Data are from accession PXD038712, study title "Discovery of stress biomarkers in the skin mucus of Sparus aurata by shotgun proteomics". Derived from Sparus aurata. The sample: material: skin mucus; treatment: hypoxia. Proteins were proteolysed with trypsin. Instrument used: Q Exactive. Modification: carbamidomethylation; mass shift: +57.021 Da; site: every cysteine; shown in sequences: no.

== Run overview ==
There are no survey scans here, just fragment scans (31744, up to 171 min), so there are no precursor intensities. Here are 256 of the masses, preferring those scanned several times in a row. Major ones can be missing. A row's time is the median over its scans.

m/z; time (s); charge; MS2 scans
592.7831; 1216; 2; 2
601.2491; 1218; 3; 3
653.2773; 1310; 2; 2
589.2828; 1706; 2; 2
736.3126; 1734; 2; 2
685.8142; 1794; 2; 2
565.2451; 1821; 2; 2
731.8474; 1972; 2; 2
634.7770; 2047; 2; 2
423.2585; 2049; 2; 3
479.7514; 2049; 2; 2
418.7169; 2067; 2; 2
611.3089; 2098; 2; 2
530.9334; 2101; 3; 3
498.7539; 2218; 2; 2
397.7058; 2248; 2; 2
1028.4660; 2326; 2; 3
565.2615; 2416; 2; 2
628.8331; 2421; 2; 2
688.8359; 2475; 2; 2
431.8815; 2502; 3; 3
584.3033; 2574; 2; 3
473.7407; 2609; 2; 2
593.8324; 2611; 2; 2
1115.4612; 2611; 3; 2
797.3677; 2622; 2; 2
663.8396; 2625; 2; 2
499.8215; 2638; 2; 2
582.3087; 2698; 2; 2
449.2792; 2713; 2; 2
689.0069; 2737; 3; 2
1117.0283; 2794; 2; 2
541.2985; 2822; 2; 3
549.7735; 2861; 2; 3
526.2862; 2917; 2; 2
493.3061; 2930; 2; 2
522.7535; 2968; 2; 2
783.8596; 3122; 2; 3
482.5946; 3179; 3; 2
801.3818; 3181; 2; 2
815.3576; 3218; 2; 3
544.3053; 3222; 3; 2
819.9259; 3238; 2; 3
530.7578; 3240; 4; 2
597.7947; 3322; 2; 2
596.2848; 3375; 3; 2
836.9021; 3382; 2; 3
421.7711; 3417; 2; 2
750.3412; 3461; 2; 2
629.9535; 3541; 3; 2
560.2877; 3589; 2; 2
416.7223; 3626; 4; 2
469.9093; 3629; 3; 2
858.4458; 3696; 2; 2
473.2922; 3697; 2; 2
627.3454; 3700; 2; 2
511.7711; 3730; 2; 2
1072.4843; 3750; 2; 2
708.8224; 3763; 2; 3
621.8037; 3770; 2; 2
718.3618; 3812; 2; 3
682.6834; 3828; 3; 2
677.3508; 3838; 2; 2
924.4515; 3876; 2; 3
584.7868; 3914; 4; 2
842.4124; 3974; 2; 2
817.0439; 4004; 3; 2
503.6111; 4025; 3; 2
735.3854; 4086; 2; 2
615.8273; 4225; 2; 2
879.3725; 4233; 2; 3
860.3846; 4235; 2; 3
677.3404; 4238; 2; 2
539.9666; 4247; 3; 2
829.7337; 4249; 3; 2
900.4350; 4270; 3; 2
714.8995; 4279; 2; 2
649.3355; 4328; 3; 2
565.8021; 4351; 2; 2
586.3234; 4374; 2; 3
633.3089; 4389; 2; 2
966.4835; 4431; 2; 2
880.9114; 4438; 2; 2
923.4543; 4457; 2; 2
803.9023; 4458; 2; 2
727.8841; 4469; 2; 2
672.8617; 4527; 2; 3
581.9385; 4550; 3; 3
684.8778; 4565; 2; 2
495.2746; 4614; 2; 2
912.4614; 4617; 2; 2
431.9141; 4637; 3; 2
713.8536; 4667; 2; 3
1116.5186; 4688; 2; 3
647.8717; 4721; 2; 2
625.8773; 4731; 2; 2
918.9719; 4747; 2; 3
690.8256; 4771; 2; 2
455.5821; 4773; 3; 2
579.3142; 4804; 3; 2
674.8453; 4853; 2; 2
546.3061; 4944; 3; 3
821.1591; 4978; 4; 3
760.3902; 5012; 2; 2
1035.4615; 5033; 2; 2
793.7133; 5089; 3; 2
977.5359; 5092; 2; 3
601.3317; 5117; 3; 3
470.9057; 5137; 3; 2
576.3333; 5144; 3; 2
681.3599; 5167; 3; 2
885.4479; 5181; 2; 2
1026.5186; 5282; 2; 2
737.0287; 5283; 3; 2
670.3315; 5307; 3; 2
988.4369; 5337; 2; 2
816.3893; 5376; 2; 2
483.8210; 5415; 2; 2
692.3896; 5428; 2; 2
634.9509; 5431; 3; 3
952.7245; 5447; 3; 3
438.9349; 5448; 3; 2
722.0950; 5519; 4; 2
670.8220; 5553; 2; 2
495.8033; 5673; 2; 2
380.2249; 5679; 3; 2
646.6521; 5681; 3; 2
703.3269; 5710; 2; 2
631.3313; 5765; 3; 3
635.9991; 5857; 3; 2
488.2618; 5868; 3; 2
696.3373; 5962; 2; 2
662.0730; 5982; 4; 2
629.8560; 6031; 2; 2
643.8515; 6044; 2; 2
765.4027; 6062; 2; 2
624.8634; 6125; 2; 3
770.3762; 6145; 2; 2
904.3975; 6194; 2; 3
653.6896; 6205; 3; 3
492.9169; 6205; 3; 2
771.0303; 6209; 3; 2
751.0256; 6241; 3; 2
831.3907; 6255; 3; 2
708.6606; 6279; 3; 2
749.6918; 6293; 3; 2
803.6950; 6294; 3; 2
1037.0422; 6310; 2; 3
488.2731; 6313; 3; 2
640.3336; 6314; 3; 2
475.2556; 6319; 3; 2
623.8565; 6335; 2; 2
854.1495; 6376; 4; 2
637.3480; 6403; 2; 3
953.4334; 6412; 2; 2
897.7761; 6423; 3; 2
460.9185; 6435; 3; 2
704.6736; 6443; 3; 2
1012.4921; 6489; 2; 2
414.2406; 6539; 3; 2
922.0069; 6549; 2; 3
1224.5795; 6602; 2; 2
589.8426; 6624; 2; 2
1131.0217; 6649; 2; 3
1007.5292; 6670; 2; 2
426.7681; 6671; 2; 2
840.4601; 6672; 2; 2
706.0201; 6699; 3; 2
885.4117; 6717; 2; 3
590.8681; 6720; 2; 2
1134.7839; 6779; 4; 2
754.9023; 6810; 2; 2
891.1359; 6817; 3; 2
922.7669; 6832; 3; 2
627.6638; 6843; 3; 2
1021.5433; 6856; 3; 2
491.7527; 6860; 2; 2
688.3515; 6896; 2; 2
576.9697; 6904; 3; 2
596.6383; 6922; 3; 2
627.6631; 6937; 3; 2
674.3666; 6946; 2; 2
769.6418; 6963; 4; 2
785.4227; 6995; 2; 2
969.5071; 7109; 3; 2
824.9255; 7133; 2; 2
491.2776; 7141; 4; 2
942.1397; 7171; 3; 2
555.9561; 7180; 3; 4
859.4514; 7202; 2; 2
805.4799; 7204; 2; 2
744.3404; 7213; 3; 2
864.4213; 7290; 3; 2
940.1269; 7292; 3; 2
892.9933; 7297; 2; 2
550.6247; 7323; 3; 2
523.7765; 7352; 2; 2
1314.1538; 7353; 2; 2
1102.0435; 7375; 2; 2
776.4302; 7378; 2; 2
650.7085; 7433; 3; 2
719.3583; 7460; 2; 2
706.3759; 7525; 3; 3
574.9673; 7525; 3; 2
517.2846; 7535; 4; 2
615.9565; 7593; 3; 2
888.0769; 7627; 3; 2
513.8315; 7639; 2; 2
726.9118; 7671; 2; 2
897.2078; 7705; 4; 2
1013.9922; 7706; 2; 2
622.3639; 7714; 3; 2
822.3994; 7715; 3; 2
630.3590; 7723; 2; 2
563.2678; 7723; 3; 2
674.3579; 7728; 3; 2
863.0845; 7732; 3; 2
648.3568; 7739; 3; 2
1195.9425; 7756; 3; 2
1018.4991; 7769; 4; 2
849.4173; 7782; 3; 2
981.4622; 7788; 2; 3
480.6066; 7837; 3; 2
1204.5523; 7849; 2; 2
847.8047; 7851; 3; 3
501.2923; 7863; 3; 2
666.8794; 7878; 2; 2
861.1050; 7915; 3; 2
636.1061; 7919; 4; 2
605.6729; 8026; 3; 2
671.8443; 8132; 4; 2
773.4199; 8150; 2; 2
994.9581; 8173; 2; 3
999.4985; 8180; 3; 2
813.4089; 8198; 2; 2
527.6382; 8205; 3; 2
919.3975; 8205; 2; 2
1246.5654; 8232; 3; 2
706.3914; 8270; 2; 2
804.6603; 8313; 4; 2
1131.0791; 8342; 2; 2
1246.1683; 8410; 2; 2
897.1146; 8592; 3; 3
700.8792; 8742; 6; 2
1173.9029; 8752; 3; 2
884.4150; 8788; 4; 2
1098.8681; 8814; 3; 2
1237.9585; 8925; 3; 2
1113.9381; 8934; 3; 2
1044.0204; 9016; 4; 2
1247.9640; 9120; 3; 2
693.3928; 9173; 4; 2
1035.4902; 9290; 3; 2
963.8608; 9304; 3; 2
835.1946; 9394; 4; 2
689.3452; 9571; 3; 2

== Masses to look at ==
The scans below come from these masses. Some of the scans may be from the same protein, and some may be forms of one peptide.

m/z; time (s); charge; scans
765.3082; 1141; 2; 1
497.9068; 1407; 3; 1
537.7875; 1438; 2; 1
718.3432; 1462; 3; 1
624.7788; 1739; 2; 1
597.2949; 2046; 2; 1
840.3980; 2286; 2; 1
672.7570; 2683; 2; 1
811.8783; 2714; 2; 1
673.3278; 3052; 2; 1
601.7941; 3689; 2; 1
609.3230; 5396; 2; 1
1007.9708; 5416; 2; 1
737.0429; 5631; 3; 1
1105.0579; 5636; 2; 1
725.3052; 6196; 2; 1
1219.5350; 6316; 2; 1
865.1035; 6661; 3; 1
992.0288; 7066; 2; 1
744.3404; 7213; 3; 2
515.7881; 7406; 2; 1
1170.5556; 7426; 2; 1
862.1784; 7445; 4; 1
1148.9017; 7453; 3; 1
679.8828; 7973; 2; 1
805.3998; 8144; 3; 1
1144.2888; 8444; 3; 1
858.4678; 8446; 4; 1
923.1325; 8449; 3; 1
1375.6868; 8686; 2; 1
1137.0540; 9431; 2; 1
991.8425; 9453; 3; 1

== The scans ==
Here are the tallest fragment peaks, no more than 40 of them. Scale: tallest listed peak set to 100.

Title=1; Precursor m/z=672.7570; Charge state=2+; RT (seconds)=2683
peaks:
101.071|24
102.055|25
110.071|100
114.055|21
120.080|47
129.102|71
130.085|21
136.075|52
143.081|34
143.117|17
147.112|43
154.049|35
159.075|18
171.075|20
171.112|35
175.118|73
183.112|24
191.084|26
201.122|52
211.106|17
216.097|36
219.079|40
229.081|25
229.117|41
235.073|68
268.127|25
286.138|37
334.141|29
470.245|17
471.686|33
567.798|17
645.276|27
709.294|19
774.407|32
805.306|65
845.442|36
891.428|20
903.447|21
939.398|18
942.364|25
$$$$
Peptide candidates:
  (ac)-ADSSHCFYCR [0.99]
Source protein: Four and a half LIM domains protein 1 (FHL1, A0A671V6D3)
Peak assignments: 110.071 immonium H | 114.055 b1 | 120.080 immonium F | 136.075 immonium Y | 175.118 y1 | 229.081 b2 | 471.686 y6^2 | 645.276 y4 | 805.306 y5 | 942.364 y6

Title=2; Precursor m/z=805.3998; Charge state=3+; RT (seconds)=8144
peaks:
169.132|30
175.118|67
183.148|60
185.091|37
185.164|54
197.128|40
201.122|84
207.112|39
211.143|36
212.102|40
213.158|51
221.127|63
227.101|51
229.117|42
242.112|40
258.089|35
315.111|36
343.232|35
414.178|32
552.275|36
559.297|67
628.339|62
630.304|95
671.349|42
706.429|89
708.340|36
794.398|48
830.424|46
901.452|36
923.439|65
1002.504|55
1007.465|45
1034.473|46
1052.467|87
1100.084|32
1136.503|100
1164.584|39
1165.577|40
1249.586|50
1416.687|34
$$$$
Peptide candidates:
  KVEVYSDADEILQEEINQYK with an M+1 precursor [0.90]
Source protein: E3 ubiquitin protein ligase (RNF40, A0A671W5H6)
Peak assignments: 211.143 b2-NH3 | 552.275 y4 | 794.398 y6 | 923.439 y7 | 1007.465 b9 | 1034.473 y8-NH3 | 1136.503 b10 | 1164.584 y9 | 1165.577 y9 isotope | 1249.586 b11

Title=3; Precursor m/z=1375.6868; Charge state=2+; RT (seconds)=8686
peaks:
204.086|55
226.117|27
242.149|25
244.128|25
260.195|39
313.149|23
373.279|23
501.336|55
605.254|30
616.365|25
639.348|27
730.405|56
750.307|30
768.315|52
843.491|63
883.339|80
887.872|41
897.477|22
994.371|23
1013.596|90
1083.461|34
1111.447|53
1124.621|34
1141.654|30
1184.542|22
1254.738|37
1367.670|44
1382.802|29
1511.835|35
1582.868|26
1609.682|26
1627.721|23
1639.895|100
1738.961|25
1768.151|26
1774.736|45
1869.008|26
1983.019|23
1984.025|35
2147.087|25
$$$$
Peptide candidates:
  (pyro)-QYSDKYDEVGAEQLQGLLNDQILK [0.90]
Source protein: Calpain-1 catalytic subunit-like (LOC115565931, A0A671WT99)
Peak assignments: 242.149 internal-QL | 244.128 internal-DK | 260.195 y2 | 373.279 y3 | 501.336 y4 | 605.254 b5 | 616.365 y5 | 730.405 y6 | 750.307 b6-H2O | 768.315 b6 | 843.491 y7 | 883.339 b7 | 994.371 b8-H2O | 1013.596 y9 | 1083.461 a9 | 1111.447 b9 | 1124.621 y10-NH3 | 1141.654 y10 | 1254.738 y11 | 1382.802 y12 | 1511.835 y13 | 1582.868 y14 | 1609.682 b14 | 1639.895 y15 | 1738.961 y16 | 1983.019 y18 | 1984.025 y18 isotope

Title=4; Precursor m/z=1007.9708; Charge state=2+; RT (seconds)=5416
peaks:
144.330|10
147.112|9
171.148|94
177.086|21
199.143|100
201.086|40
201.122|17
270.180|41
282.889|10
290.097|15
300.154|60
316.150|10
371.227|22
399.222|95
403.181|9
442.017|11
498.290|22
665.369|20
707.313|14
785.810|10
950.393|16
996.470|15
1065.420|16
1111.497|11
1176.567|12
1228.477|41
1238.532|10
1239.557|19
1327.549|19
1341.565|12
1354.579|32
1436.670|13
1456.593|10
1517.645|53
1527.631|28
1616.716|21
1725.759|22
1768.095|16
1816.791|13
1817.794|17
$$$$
Peptide candidates:
  VVAEVYDQDRFNSSDLSA [0.99]
Source protein: Poly-U binding splicing factor b (PUF60, A0A671XYB3)
Peak assignments: 171.148 a2 | 177.086 y2 | 199.143 b2 | 201.086 internal-AE | 201.122 internal-LS | 270.180 b3 | 290.097 internal-SSD | 300.154 internal-VAE | 316.150 internal-SDL | 371.227 a4 | 399.222 b4 | 403.181 internal-SSDL | 498.290 b5 | 996.470 y9 | 1111.497 y10 | 1239.557 y11 | 1354.579 y12 | 1436.670 b12 | 1517.645 y13 | 1616.716 y14 | 1725.759 b15 | 1816.791 y16 | 1817.794 y16 isotope

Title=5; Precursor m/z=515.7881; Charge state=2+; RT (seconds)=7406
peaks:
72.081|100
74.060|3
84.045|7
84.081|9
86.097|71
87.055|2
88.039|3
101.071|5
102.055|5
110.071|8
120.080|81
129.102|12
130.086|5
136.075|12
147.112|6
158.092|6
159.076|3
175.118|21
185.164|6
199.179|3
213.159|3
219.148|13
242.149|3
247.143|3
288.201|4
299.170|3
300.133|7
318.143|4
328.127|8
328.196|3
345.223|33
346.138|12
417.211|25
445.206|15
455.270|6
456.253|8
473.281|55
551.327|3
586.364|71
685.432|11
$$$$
Peptide candidates:
  (pyro)-QSFVIQGLR [0.99]
Source protein: Calpain-1 catalytic subunit-like (LOC115565931, A0A671WT99)
Peak assignments: 72.081 immonium V | 84.045 a1 | 86.097 immonium L/I | 101.071 immonium Q | 120.080 immonium F | 158.092 y1-NH3 | 175.118 y1 | 185.164 internal-VI-CO | 213.159 internal-VI | 219.148 internal-FV-CO | 242.149 internal-IQ | 247.143 internal-FV | 288.201 y2 | 299.170 internal-IQG | 318.143 a3 | 328.127 b3-H2O | 328.196 y3-NH3 | 345.223 y3 | 346.138 b3 | 417.211 a4 | 445.206 b4 | 455.270 y4-H2O | 456.253 y4-NH3 | 473.281 y4 | 586.364 y5 | 685.432 y6

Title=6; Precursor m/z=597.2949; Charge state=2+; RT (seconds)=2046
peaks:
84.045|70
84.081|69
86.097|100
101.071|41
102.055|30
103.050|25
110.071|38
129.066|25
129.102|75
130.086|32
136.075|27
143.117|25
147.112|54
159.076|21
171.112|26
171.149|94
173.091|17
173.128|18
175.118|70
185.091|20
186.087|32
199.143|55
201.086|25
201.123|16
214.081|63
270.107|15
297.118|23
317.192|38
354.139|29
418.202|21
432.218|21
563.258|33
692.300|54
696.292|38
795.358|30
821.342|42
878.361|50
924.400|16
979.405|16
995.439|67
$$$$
Against scan 4, this peptide measures about 821.35 Da lighter. The peaks in common include scan 4's b2. Moved by the same mass: that scan's y9 to 175.118 (y1 here), y11 to 418.202 (y3 here), y13 to 696.292 (y5 here), y14 to 795.358 (y6 here), y16 to 995.439 (y8 here).
Peptide candidates:
  VVAEVYDQDR [0.99]
Source protein: Poly-U binding splicing factor b (PUF60, A0A671XYB3)
Peak assignments: 84.045 immonium E-H2O | 101.071 immonium Q | 102.055 immonium E | 136.075 immonium Y | 171.149 a2 | 175.118 y1 | 199.143 b2 | 418.202 y3 | 696.292 y5 | 795.358 y6 | 924.400 y7 | 995.439 y8

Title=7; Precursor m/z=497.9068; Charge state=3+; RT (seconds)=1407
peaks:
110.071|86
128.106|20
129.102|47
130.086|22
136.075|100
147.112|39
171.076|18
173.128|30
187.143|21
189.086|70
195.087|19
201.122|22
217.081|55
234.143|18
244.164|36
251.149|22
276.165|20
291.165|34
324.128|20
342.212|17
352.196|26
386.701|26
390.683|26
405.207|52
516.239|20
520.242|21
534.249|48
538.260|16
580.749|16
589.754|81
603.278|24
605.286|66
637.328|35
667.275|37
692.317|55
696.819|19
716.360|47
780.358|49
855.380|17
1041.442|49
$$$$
Peptide candidates:
  VTIHGEYSAENGSK [0.99]
Source protein: Calpain-1 catalytic subunit-like (LOC115565931, A0A671WT99)
Peak assignments: 110.071 immonium H | 129.102 y1-H2O | 130.086 y1-NH3 | 136.075 immonium Y | 147.112 y1 | 173.128 a2 | 195.087 internal-HG | 201.122 b2 | 234.143 y2 | 251.149 internal-IH | 291.165 y3 | 324.128 internal-HGE | 352.196 internal-TIH | 405.207 y4 | 516.239 y5-H2O | 534.249 y5 | 580.749 y11-H2O^2 | 589.754 y11^2 | 605.286 y6 | 637.328 b6 | 692.317 y7 | 696.819 y13^2 | 855.380 y8 | 1041.442 y10

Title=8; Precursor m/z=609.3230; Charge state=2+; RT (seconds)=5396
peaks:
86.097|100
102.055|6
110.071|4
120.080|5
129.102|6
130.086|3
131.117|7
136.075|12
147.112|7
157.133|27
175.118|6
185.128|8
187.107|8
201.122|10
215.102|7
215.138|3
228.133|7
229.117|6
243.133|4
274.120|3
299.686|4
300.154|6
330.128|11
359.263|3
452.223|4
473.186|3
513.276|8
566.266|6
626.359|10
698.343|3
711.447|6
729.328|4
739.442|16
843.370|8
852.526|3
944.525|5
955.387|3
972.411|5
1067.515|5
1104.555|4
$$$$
Peptide candidates:
  ICDDELILVK [0.90]
Source protein: T-complex protein 1 subunit alpha (TCP1, A0A671UZ95)
Peak assignments: 86.097 immonium L/I | 102.055 immonium E | 129.102 y1-H2O | 130.086 y1-NH3 | 147.112 y1 | 274.120 b2 | 359.263 y3 | 473.186 internal-DDEL | 944.525 y8 | 1104.555 y9

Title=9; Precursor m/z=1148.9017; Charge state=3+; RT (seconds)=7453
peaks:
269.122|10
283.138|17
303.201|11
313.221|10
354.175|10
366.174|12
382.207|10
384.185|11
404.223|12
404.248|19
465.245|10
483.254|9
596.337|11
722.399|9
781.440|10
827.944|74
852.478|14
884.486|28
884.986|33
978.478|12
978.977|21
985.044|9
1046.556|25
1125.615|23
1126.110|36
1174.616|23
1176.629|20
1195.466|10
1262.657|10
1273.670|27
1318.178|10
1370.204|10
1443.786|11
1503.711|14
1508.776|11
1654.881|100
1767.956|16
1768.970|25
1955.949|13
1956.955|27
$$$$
Peptide candidates:
  SLMGCGTSQGDTPANTVLPNGLVQGHAYTITGVK [0.90]
Source protein: Calpain-1 catalytic subunit-like (LOC115565931, A0A671WT99)
Peak assignments: 269.122 internal-PNG | 283.138 internal-PAN | 303.201 y3 | 382.207 internal-LPNG | 384.185 internal-TPAN | 404.248 y4 | 483.254 internal-PANTV | 596.337 internal-PANTVL | 722.399 y14^2 | 781.440 y7 | 827.944 y16^2 | 852.478 y8 | 884.486 y17^2 | 884.986 y17^2 isotope | 1046.556 y10 | 1125.615 y22^2 | 1126.110 y22^2 isotope | 1174.616 y11 | 1195.466 b12 | 1443.786 y14 | 1654.881 y16 | 1767.956 y17 | 1768.970 y17 isotope

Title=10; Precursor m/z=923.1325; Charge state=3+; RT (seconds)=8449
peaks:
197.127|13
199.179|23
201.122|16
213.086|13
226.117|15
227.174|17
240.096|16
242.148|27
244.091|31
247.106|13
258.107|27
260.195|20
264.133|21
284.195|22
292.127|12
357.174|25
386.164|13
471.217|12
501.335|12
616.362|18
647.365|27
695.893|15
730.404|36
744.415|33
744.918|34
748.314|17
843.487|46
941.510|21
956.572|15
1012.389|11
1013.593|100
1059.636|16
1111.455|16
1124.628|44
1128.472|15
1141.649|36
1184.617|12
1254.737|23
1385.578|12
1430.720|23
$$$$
Relative to scan 3, the neutral mass is about 17.02 Da heavier. Shared peaks include scan 3's y2, y4, y5, y6, y7, y9, y10 and y11. Shifted by that mass: scan 3's b9 to 1128.472.
Peptide candidates:
  QYSDKYDEVGAEQLQGLLNDQILK [0.99]
Source protein: Calpain-1 catalytic subunit-like (LOC115565931, A0A671WT99)
Peak assignments: 199.179 internal-LL-CO | 227.174 internal-LL | 240.096 internal-EQ-H2O | 242.148 internal-QL | 244.091 internal-DQ | 258.107 internal-EQ | 260.195 y2 | 264.133 a2 | 284.195 internal-GLL | 292.127 b2 | 357.174 internal-DQI | 386.164 internal-GAEQ | 471.217 internal-LNDQ | 501.335 y4 | 616.362 y5 | 730.404 y6 | 748.314 b13-H2O^2 | 843.487 y7 | 956.572 y8 | 1012.389 b8-NH3 | 1013.593 y9 | 1111.455 b9-NH3 | 1124.628 y10-NH3 | 1128.472 b9 | 1141.649 y10 | 1254.737 y11 | 1385.578 b12

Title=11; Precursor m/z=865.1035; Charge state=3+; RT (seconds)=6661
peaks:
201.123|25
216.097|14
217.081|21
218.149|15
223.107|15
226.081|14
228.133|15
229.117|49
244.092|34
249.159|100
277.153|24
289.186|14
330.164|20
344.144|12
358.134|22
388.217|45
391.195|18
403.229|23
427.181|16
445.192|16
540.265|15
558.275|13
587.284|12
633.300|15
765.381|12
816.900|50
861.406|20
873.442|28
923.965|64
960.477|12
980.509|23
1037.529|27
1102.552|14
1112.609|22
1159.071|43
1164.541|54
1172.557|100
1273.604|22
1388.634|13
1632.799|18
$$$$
Peptide candidates:
  YINENLTIGTDDLGRECLINAAK [0.90]
Source protein: T-complex protein 1 subunit alpha (TCP1, A0A671UZ95)
Peak assignments: 201.123 y2-NH3 | 216.097 internal-NE-CO | 217.081 internal-TD | 218.149 y2 | 226.081 internal-NE-H2O | 228.133 internal-IN | 229.117 internal-DL | 244.092 internal-NE | 249.159 a2 | 277.153 b2 | 289.186 y3 | 344.144 internal-DDL | 358.134 internal-NEN | 391.195 b3 | 403.229 y4 | 445.192 internal-TDDL | 816.900 y15^2 | 873.442 y16^2 | 923.965 y17^2 | 980.509 y18^2 | 1037.529 y19^2 | 1159.071 y21^2 | 1632.799 y15

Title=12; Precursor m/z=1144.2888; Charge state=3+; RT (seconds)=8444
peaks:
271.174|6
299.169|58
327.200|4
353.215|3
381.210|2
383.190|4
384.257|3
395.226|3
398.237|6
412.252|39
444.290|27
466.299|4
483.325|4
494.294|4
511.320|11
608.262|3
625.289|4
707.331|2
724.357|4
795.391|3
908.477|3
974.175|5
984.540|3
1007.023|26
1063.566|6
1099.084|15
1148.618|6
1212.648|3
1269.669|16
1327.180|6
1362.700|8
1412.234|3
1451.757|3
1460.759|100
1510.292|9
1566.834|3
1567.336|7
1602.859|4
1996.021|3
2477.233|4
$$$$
Peptide candidates:
  NLALVPVADNQVALPSSSGVGAMVRPVTGADVGIR [0.90]
Source protein: Syndecan binding protein (syntenin) 2 (sdcbp2, A0A671WV36)
Peak assignments: 271.174 a3 | 299.169 b3 | 383.190 internal-PVAD | 384.257 a4 | 395.226 b4-NH3 | 412.252 b4 | 444.290 y4 | 483.325 a5 | 494.294 b5-NH3 | 511.320 b5 | 625.289 internal-PVADNQ | 984.540 y10 | 1007.023 y21^2 | 1063.566 y22^2 | 1099.084 y23^2 | 1148.618 y24^2 | 1212.648 y25^2 | 1269.669 y26^2 | 1327.180 y27^2 | 1362.700 y28^2 | 1412.234 y29^2 | 1451.757 y30-H2O^2 | 1460.759 y30^2 | 1510.292 y31^2 | 1566.834 y32^2 | 1567.336 y32^2 isotope | 1996.021 y21-NH3

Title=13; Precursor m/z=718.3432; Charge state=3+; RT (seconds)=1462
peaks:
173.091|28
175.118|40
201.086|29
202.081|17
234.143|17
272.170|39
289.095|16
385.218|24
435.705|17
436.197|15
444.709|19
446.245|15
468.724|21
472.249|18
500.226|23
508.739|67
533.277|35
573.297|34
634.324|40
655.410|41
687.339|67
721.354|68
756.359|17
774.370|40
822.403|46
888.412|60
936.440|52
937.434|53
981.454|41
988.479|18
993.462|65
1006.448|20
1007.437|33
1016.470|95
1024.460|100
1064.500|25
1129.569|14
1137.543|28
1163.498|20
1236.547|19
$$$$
Peptide candidates: no peptide assigned

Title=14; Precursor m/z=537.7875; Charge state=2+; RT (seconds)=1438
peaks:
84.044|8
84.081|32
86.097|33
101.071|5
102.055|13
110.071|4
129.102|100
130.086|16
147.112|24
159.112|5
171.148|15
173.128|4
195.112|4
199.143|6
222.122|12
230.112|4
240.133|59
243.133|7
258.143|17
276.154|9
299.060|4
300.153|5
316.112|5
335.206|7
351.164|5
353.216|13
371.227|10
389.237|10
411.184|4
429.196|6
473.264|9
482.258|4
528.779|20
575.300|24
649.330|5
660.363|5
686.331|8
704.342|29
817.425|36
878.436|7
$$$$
Peptide candidates:
  EKIEGELEK [0.99]
Source protein: Tyrosine 3-monooxygenase/tryptophan 5-monooxygenase activation protein, beta polypeptide like (LOC115567184, A0A671V5M6)
Peak assignments: 84.044 immonium E-H2O | 84.081 immonium K-NH3 | 86.097 immonium L/I | 102.055 a1 | 129.102 y1-H2O | 130.086 y1-NH3 | 147.112 y1 | 240.133 b2-H2O | 243.133 internal-IE | 258.143 b2 | 276.154 y2 | 300.153 internal-IEG | 316.112 internal-EGE | 353.216 b3-H2O | 371.227 b3 | 389.237 y3 | 429.196 internal-IEGE | 473.264 y8^2 | 482.258 b4-H2O | 528.779 parent-H2O^2 | 575.300 y5 | 686.331 b6 | 704.342 y6 | 817.425 y7

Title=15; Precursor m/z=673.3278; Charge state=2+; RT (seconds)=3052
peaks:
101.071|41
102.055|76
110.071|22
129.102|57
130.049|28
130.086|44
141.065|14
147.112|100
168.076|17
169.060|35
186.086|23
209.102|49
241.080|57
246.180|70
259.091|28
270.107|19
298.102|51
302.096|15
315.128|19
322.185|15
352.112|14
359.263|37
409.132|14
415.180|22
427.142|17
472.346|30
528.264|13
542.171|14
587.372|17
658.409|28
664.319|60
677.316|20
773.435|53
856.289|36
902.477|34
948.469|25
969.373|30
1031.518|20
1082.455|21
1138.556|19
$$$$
Peptide candidates:
  QGEEEDADIIVK [0.99]
Source protein: Poly-U binding splicing factor b (PUF60, A0A671XYB3)
Peak assignments: 101.071 a1 | 102.055 immonium E | 129.102 y1-H2O | 130.086 y1-NH3 | 147.112 y1 | 168.076 b2-H2O | 169.060 b2-NH3 | 186.086 b2 | 241.080 internal-EE-H2O | 246.180 y2 | 259.091 internal-EE | 298.102 b3-NH3 | 302.096 internal-DAD | 315.128 b3 | 359.263 y3 | 415.180 internal-DADI | 427.142 b4-NH3 | 472.346 y4 | 587.372 y5 | 658.409 y6 | 664.319 parent-H2O^2 | 773.435 y7 | 856.289 b8-H2O | 902.477 y8 | 969.373 b9-H2O | 1031.518 y9 | 1082.455 b10-H2O

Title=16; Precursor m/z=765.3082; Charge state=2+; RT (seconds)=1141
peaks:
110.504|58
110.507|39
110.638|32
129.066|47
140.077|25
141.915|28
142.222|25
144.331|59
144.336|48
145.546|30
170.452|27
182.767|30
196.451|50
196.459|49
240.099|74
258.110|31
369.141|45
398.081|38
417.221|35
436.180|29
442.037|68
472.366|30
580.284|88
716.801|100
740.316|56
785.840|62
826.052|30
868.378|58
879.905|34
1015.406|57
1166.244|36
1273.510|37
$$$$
Peptide candidates:
  EQEQM(ox)QCYNQR [0.99]
Source protein: non-specific serine/threonine protein kinase (STK10, A0A671X4Z8)
Peak assignments: 240.099 b2-H2O | 258.110 b2 | 369.141 b3-H2O | 417.221 y3 | 580.284 y4 | 740.316 y5 | 868.378 y6 | 1015.406 y7

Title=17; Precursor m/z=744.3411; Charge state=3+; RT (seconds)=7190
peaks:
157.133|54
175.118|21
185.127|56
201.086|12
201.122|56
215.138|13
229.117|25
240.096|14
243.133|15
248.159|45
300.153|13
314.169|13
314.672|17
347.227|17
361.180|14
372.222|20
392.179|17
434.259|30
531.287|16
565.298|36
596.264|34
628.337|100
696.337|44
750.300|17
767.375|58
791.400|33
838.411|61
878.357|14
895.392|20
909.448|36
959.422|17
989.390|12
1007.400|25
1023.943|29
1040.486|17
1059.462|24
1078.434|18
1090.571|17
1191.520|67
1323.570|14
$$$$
Peptide candidates:
  LAEQAERYDDMAAAMMSVTK [0.99]
Source protein: Tyrosine 3-monooxygenase/tryptophan 5-monooxygenase activation protein, beta polypeptide like (LOC115567184, A0A671V5M6)
Peak assignments: 157.133 a2 | 185.127 b2 | 201.086 internal-AE | 201.122 internal-VT | 248.159 y2 | 314.169 b3 | 347.227 y3 | 434.259 y4 | 565.298 y5 | 596.264 b10^2 | 696.337 y6 | 767.375 y7 | 838.411 y8 | 895.392 y16^2 | 909.448 y9 | 959.422 y17^2 | 1023.943 y18^2 | 1040.486 y10 | 1059.462 y19^2 | 1191.520 b10
Probably co-isolated: DLYANTVLSGGTTM(ox)YPGIADR, charge 3, m/z 744.36; its peaks: 175.118 y1 | 229.117 b2 | 361.180 y3 | 392.179 b3 | 531.287 y5 | 628.337 y6 | 791.400 y7

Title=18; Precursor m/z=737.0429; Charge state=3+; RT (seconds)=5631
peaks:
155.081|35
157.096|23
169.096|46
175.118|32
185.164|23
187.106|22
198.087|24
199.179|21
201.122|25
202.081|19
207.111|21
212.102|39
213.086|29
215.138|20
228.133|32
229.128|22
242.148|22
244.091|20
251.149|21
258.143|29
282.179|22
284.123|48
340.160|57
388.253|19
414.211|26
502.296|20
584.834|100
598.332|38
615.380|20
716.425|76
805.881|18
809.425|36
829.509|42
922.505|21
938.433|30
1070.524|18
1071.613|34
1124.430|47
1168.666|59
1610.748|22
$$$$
Peptide candidates:
  SGYSSTGSSGGLPGGQITLNIQK [0.90]
Source protein: E3 ubiquitin protein ligase (RNF40, A0A671W5H6)
Peak assignments: 202.081 internal-SGG | 212.102 internal-PGG | 228.133 internal-GGL | 258.143 y2-NH3 | 340.160 internal-PGGQ | 388.253 y3 | 502.296 y4 | 584.834 y11^2 | 615.380 y5 | 716.425 y6 | 829.509 y7 | 1071.613 y10 | 1168.666 y11

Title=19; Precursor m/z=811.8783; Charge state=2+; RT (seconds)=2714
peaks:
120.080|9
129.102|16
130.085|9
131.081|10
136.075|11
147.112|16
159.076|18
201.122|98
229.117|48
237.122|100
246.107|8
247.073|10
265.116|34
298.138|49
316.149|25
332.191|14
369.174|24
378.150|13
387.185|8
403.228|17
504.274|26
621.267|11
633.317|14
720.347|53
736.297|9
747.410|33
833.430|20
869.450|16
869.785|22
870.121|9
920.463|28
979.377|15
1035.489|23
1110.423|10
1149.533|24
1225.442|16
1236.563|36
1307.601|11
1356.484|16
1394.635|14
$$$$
Peptide candidates:
  KEEDTVEETREEK with an M+1 precursor [0.35]
Source protein: DNA (cytosine-5)-methyltransferase (DNMT1, A0A671WWL9), if the peptide is right
Peak assignments: 129.102 y1-H2O | 130.085 y1-NH3 | 147.112 y1 | 369.174 b3-H2O | 387.185 b3

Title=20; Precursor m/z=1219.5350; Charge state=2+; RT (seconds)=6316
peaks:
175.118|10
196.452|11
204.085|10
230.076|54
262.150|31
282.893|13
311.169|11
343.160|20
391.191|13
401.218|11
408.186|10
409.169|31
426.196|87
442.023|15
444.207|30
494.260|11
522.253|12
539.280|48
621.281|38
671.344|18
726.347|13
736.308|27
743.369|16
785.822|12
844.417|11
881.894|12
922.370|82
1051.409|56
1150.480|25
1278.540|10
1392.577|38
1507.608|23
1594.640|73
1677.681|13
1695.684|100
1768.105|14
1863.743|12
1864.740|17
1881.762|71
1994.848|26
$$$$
Peptide candidates:
  DNLTLWTSDNQVEGEDTEESR [0.99]
Source protein: Tyrosine 3-monooxygenase/tryptophan 5-monooxygenase activation protein, beta polypeptide like (LOC115567184, A0A671V5M6)
Peak assignments: 175.118 y1 | 230.076 b2 | 262.150 y2 | 343.160 b3 | 391.191 y3 | 401.218 internal-TLW | 426.196 b4-H2O | 444.207 b4 | 539.280 b5-H2O | 621.281 y5 | 726.347 b6-NH3 | 736.308 y6 | 743.369 b6 | 844.417 b7 | 922.370 y8 | 1051.409 y9 | 1150.480 y10 | 1278.540 y11 | 1392.577 y12 | 1507.608 y13 | 1594.640 y14 | 1677.681 y15-H2O | 1695.684 y15 | 1863.743 y16-H2O | 1864.740 y16-NH3 | 1881.762 y16 | 1994.848 y17

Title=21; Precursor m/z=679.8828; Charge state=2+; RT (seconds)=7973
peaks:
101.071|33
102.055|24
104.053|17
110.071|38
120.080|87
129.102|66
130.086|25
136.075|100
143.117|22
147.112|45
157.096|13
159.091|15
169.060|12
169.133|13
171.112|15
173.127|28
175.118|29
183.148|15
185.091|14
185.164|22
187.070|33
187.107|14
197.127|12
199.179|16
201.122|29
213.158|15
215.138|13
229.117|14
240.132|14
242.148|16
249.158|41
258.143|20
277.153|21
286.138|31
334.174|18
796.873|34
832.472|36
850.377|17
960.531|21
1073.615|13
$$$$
Peptide candidates:
  EGVLQSTLAALEK [0.90]
Source protein: E3 ubiquitin protein ligase (RNF40, A0A671W5H6)
Peak assignments: 101.071 immonium Q | 102.055 a1 | 129.102 y1-H2O | 130.086 y1-NH3 | 147.112 y1 | 169.060 b2-H2O | 187.070 b2 | 258.143 a3 | 286.138 b3 | 832.472 y8 | 960.531 y9 | 1073.615 y10

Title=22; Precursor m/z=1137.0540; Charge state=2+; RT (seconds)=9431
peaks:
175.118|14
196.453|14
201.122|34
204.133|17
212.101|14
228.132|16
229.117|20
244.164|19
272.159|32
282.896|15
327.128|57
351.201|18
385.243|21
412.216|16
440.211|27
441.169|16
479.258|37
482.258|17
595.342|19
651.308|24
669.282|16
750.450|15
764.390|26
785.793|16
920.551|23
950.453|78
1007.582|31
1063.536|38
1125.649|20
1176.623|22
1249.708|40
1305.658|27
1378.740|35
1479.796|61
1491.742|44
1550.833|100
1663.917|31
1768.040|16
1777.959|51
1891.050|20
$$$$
Peptide candidates:
  DINPNDIWEIIGELGDGAFGK [0.99]
Source protein: non-specific serine/threonine protein kinase (STK10, A0A671X4Z8)
Peak assignments: 201.122 a2 | 204.133 y2 | 229.117 b2 | 327.128 internal-PND | 351.201 y3 | 412.216 a4 | 440.211 b4 | 441.169 internal-NPND | 479.258 y5 | 651.308 y7 | 669.282 b6 | 764.390 y8 | 950.453 y10 | 1063.536 y11 | 1176.623 y12 | 1305.658 y13 | 1491.742 y14

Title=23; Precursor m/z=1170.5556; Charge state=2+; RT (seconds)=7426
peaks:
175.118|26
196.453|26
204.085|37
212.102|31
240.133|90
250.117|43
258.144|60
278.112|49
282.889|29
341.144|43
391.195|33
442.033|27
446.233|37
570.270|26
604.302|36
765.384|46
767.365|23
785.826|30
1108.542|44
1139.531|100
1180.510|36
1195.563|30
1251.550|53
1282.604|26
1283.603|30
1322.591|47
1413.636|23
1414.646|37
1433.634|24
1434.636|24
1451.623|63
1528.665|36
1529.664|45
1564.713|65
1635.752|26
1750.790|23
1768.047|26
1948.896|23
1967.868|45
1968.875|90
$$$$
Peptide candidates:
  NYIAQNAIEAAENGDFSEVQR with an M+1 precursor [0.95]
Source protein: Selenoprotein O (SELENOO, A0A671THU5)
Peak assignments: 175.118 y1 | 250.117 a2 | 278.112 b2 | 391.195 b3 | 765.384 y6 | 1180.510 y10 | 1251.550 y11 | 1322.591 y12 | 1451.623 y13 | 1564.713 y14 | 1635.752 y15 | 1948.896 y18

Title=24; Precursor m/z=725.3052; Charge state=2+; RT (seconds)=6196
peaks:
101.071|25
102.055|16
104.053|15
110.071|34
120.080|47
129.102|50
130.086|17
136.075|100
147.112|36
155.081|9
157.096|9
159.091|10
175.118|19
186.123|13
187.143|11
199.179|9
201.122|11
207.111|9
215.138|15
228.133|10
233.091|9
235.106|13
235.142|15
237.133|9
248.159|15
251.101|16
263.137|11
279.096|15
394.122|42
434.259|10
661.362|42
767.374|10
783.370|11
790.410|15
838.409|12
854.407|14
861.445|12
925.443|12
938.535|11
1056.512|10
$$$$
Peptide candidates:
  YDDMAAAM(ox)MSVTK [0.55]
  YDDMAAAMM(ox)SVTK [0.45]
The doubt is over which residue is modified.
Source protein: Tyrosine 3-monooxygenase/tryptophan 5-monooxygenase activation protein, beta polypeptide like (LOC115567184, A0A671V5M6)
Peak assignments (top candidate): 104.053 immonium M | 129.102 y1-H2O | 130.086 y1-NH3 | 136.075 immonium Y | 147.112 y1 | 248.159 y2 | 251.101 a2 | 279.096 b2 | 394.122 b3 | 434.259 y4 | 783.370 y7 | 790.410 y8-CH4SO | 854.407 y8 | 861.445 y9-CH4SO | 925.443 y9

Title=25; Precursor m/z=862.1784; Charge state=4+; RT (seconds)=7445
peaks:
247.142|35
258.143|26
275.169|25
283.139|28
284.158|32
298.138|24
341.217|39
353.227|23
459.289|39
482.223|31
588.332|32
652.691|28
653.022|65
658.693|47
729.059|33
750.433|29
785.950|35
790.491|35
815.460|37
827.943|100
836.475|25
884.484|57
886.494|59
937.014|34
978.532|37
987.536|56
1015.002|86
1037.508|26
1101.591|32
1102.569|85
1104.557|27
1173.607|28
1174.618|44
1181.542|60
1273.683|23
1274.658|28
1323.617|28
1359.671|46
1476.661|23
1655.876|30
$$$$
Peptide candidates:
  SLMGCGTSQGDTPANTVLPNGLVQGHAYTITGVK with an M+1 precursor [0.55]
Source protein: Calpain-1 catalytic subunit-like (LOC115565931, A0A671WT99), if the peptide is right
Peak assignments: 827.943 y16^2 | 884.484 y17^2 | 1174.618 y11 | 1273.683 y12 | 1323.617 b27-H2O^2

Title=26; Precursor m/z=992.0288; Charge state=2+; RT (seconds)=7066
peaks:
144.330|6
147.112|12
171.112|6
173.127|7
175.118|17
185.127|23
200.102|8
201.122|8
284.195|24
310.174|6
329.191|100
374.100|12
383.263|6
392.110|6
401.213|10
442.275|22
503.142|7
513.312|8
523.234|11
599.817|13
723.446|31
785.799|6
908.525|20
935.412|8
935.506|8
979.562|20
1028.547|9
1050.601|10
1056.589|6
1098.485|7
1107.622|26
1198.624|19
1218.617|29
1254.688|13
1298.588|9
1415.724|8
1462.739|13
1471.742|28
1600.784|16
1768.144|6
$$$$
Peptide candidates:
  IAVVEGCFGAAGQPLAIPGR [0.99]
Source protein: Pleckstrin homology domain-containing family F member 2 (PLEKHF2, A0A671VHV9)
Peak assignments: 171.112 internal-AV | 175.118 y1 | 185.127 b2 | 200.102 internal-GAA | 284.195 b3 | 329.191 y3 | 383.263 b4 | 442.275 y4 | 513.312 y5 | 723.446 y7 | 908.525 y9 | 979.562 y10 | 1050.601 y11 | 1107.622 y12 | 1254.688 y13 | 1471.742 y15 | 1600.784 y16

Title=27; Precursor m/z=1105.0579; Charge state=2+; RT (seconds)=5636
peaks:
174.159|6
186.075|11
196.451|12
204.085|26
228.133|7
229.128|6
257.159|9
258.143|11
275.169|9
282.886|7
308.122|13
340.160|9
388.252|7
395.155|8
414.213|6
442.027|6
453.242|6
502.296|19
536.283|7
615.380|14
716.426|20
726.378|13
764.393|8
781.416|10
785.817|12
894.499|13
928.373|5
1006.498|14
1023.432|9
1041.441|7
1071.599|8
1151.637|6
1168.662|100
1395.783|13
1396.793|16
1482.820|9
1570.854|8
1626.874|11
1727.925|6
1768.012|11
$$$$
Same neutral mass as scan 18, at another charge and at about the same time. Shared peaks include scan 18's y3, y4, y5, y6, y10 and y11.
Peptide candidates:
  SGYSSTGSSGGLPGGQITLNIQK [0.99]
Source protein: E3 ubiquitin protein ligase (RNF40, A0A671W5H6)
Peak assignments: 228.133 internal-LN | 257.159 y2-H2O | 258.143 y2-NH3 | 275.169 y2 | 308.122 b3 | 340.160 internal-PGGQ | 388.252 y3 | 395.155 b4 | 453.242 internal-PGGQI | 502.296 y4 | 615.380 y5 | 716.426 y6 | 1023.432 b12-H2O | 1041.441 b12 | 1071.599 y10 | 1151.637 y11-NH3 | 1168.662 y11 | 1395.783 y14 | 1396.793 y14 isotope | 1482.820 y15 | 1626.874 y17 | 1727.925 y18

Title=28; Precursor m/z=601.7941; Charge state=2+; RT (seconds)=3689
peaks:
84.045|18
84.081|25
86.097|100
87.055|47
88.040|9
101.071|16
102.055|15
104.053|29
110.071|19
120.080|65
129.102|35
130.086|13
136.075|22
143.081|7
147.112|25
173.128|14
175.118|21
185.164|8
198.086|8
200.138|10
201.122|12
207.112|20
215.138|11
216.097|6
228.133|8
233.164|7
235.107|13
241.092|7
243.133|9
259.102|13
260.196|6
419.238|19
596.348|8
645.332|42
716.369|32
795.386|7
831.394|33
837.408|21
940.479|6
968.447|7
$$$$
Peptide candidates:
  GSNLDAPEPFR [0.99]
Source protein: DNA (cytosine-5)-methyltransferase (DNMT1, A0A671WWL9)
Peak assignments: 84.045 immonium E-H2O | 86.097 immonium L/I | 87.055 immonium N | 88.040 immonium D | 102.055 immonium E | 120.080 immonium F | 175.118 y1 | 200.138 internal-NL-CO | 228.133 internal-NL | 241.092 b3-H2O | 259.102 b3 | 419.238 y3 | 645.332 y5 | 716.369 y6 | 831.394 y7

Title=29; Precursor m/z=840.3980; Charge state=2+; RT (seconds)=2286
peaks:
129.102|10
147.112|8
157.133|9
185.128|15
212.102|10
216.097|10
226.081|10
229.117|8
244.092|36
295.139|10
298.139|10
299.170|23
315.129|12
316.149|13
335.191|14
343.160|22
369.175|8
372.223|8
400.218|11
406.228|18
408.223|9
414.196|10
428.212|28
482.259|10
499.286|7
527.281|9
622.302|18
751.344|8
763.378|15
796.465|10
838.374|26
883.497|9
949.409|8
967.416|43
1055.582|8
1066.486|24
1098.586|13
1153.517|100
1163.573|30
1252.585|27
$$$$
Peptide candidates:
  LANEVSVESESEASTK [0.90]
Source protein: non-specific serine/threonine protein kinase (STK10, A0A671X4Z8)
Peak assignments: 129.102 y1-H2O | 147.112 y1 | 157.133 a2 | 185.128 b2 | 216.097 internal-NE-CO | 226.081 internal-NE-H2O | 229.117 internal-EV | 244.092 internal-NE | 298.139 internal-EVS-H2O | 299.170 b3 | 315.129 internal-ANE | 316.149 internal-EVS | 335.191 y3 | 343.160 internal-NEV | 400.218 a4 | 406.228 y4 | 414.196 internal-ANEV | 428.212 b4 | 499.286 a5 | 527.281 b5 | 622.302 y6 | 751.344 y7 | 838.374 y8 | 949.409 y9-H2O | 967.416 y9 | 1066.486 y10 | 1153.517 y11 | 1252.585 y12

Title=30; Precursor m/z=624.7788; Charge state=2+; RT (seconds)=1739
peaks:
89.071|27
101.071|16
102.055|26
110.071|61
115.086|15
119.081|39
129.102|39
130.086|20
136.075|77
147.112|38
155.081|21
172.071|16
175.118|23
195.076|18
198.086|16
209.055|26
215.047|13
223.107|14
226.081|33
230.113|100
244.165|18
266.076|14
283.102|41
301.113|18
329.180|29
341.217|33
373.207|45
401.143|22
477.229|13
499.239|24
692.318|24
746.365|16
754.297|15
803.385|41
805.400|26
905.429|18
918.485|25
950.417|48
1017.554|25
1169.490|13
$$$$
Peptide candidates:
  (pyro)-QNGYGSATNPEK [0.99]
Source protein: Calpain-1 catalytic subunit-like (LOC115565931, A0A671WT99)
Peak assignments: 101.071 immonium Q | 102.055 immonium E | 129.102 y1-H2O | 130.086 y1-NH3 | 136.075 immonium Y | 147.112 y1 | 198.086 a2 | 209.055 b2-NH3 | 226.081 b2 | 266.076 b3-NH3 | 283.102 b3 | 373.207 y3 | 746.365 y7 | 803.385 y8
Probably co-isolated: TQVILSQSQDK, charge 2, m/z 623.84; its peaks: 230.113 b2 | 329.180 b3 | 477.229 y4 | 692.318 y6 | 805.400 y7 | 918.485 y8 | 1017.554 y9

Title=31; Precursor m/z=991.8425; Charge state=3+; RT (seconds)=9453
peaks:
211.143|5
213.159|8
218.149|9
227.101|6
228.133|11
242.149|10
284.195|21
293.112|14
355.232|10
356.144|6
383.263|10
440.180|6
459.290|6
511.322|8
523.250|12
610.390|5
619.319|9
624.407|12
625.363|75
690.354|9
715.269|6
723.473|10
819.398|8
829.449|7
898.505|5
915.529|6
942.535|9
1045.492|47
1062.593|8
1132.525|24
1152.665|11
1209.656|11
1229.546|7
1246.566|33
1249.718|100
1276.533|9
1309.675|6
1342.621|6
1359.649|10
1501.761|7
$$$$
Peptide candidates:
  LGLALNFSVFFYEILNSPEEACQLAK [0.99]
Source protein: Tyrosine 3-monooxygenase/tryptophan 5-monooxygenase activation protein, beta polypeptide like (LOC115567184, A0A671V5M6)
Peak assignments: 218.149 y2 | 227.101 internal-PE | 228.133 internal-LN | 242.149 internal-QL | 284.195 b3 | 293.112 internal-YE | 355.232 b4 | 356.144 internal-PEE | 440.180 internal-FYE | 459.290 y4 | 523.250 y9^2 | 619.319 y5 | 690.354 y6 | 715.269 internal-PEEACQ | 819.398 y7 | 898.505 b9-NH3 | 915.529 b9 | 1045.492 y9 | 1062.593 b10 | 1132.525 y10 | 1209.656 b11 | 1229.546 y11-NH3 | 1246.566 y11 | 1342.621 y12-NH3 | 1359.649 y12 | 1501.761 b13
Probably co-isolated: IVAVIGAVVDVQFDEGLPPILNALEVAGR, charge 3, m/z 992.23; its peaks: 213.159 b2 | 383.263 b4 | 624.407 b7 | 723.473 b8 | 829.449 y8 | 942.535 y9 | 1152.665 y11 | 1249.718 y12

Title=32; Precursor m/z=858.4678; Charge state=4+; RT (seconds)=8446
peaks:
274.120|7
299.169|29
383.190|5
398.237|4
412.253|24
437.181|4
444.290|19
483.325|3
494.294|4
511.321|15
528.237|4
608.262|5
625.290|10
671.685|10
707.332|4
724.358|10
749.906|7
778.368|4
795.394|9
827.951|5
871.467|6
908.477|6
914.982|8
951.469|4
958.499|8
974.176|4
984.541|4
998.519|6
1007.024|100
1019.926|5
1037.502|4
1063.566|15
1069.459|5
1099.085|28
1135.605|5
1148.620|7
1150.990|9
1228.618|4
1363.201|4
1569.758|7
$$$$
Same neutral mass as scan 12, in a different charge state and at about the same time. Recurring here: that scan's b4, b5, y4, y10, y21^2, y22^2, y23^2 and y24^2.
Peptide candidates:
  NLALVPVADNQVALPSSSGVGAMVRPVTGADVGIR [0.90]
Source protein: Syndecan binding protein (syntenin) 2 (sdcbp2, A0A671WV36)
Peak assignments: 299.169 b3 | 383.190 internal-PVAD | 412.253 b4 | 444.290 y4 | 483.325 a5 | 494.294 b5-NH3 | 511.321 b5 | 625.290 internal-PVADNQ | 671.685 y21^3 | 749.906 y15^2 | 827.951 y17^2 | 871.467 y18^2 | 914.982 y19^2 | 958.499 y20^2 | 974.176 y30^3 | 984.541 y10 | 998.519 y21-NH3^2 | 1007.024 y21^2 | 1063.566 y22^2 | 1099.085 y23^2 | 1135.605 b11 | 1148.620 y24^2

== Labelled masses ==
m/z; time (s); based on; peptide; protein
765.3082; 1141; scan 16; EQEQM(ox)QCYNQR; STK10
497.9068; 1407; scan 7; VTIHGEYSAENGSK; Calpain-1 catalytic subunit-like (A0A671WT99)
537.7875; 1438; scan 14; EKIEGELEK; Tyrosine 3-monooxygenase/tryptophan 5-monooxygenase activation protein, beta polypeptide like (A0A671V5M6)
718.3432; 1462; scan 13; unknown; -
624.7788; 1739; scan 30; (pyro)-QNGYGSATNPEK; Calpain-1 catalytic subunit-like (A0A671WT99)
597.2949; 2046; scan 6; VVAEVYDQDR; PUF60
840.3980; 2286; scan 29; LANEVSVESESEASTK; STK10
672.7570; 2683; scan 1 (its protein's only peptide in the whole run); (ac)-ADSSHCFYCR; FHL1 (rests on one peptide)
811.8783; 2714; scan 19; KEEDTVEETREEK with an M+1 precursor (only a guess); DNMT1, if the peptide is right
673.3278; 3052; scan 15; QGEEEDADIIVK; PUF60
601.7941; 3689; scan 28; GSNLDAPEPFR; DNMT1
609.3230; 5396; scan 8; ICDDELILVK; TCP1
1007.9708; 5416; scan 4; VVAEVYDQDRFNSSDLSA; PUF60
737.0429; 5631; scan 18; SGYSSTGSSGGLPGGQITLNIQK; RNF40
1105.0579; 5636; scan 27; SGYSSTGSSGGLPGGQITLNIQK; RNF40
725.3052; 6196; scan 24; YDDMAAAM(ox)MSVTK (site uncertain); Tyrosine 3-monooxygenase/tryptophan 5-monooxygenase activation protein, beta polypeptide like (A0A671V5M6)
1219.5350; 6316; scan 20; DNLTLWTSDNQVEGEDTEESR; Tyrosine 3-monooxygenase/tryptophan 5-monooxygenase activation protein, beta polypeptide like (A0A671V5M6)
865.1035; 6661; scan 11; YINENLTIGTDDLGRECLINAAK; TCP1
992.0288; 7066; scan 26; IAVVEGCFGAAGQPLAIPGR; PLEKHF2
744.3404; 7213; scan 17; LAEQAERYDDMAAAMMSVTK; Tyrosine 3-monooxygenase/tryptophan 5-monooxygenase activation protein, beta polypeptide like (A0A671V5M6)
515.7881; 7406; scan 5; (pyro)-QSFVIQGLR; Calpain-1 catalytic subunit-like (A0A671WT99)
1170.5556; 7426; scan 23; NYIAQNAIEAAENGDFSEVQR with an M+1 precursor; SELENOO
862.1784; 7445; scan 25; SLMGCGTSQGDTPANTVLPNGLVQGHAYTITGVK with an M+1 precursor (uncertain); Calpain-1 catalytic subunit-like (A0A671WT99), if the peptide is right
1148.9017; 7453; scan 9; SLMGCGTSQGDTPANTVLPNGLVQGHAYTITGVK; Calpain-1 catalytic subunit-like (A0A671WT99)
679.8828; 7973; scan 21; EGVLQSTLAALEK; RNF40
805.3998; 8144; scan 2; KVEVYSDADEILQEEINQYK with an M+1 precursor; RNF40
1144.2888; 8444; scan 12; NLALVPVADNQVALPSSSGVGAMVRPVTGADVGIR; sdcbp2
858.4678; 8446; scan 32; NLALVPVADNQVALPSSSGVGAMVRPVTGADVGIR; sdcbp2
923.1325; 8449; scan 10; QYSDKYDEVGAEQLQGLLNDQILK; Calpain-1 catalytic subunit-like (A0A671WT99)
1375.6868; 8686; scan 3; (pyro)-QYSDKYDEVGAEQLQGLLNDQILK; Calpain-1 catalytic subunit-like (A0A671WT99)
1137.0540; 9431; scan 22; DINPNDIWEIIGELGDGAFGK; STK10
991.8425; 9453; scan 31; LGLALNFSVFFYEILNSPEEACQLAK; Tyrosine 3-monooxygenase/tryptophan 5-monooxygenase activation protein, beta polypeptide like (A0A671V5M6)

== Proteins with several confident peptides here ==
- Scans 2, 18, 21 and 27: 3 peptides of E3 ubiquitin protein ligase (RNF40, A0A671W5H6). These scans cover residues 398-420, 874-886 and 963-982 of its 1040 residues.
- Scans 3, 5, 7, 9, 10 and 30: 5 peptides of Calpain-1 catalytic subunit-like (LOC115565931, A0A671WT99). These scans cover residues 17-28, 39-47, 236-269, 388-401 and 536-559 of its 694 residues. Scan 25 may belong here too.
- Scans 4, 6 and 15: 3 peptides of Poly-U binding splicing factor b (PUF60, A0A671XYB3). These scans cover residues 494-505 and 533-550 of its 550 residues.
- Scans 8 and 11: 2 peptides of T-complex protein 1 subunit alpha (TCP1, A0A671UZ95). These scans cover residues 134-156 and 359-368 of its 558 residues.
- Scans 14, 17, 20, 24 and 31: 5 peptides of Tyrosine 3-monooxygenase/tryptophan 5-monooxygenase activation protein, beta polypeptide like (LOC115567184, A0A671V5M6). These scans cover residues 15-34, 88-96, 172-197 and 227-247 of its 248 residues.
- Scans 16, 22 and 29: 3 peptides of non-specific serine/threonine protein kinase (STK10, A0A671X4Z8). These scans cover residues 30-50, 414-429 and 851-861 of its 1039 residues.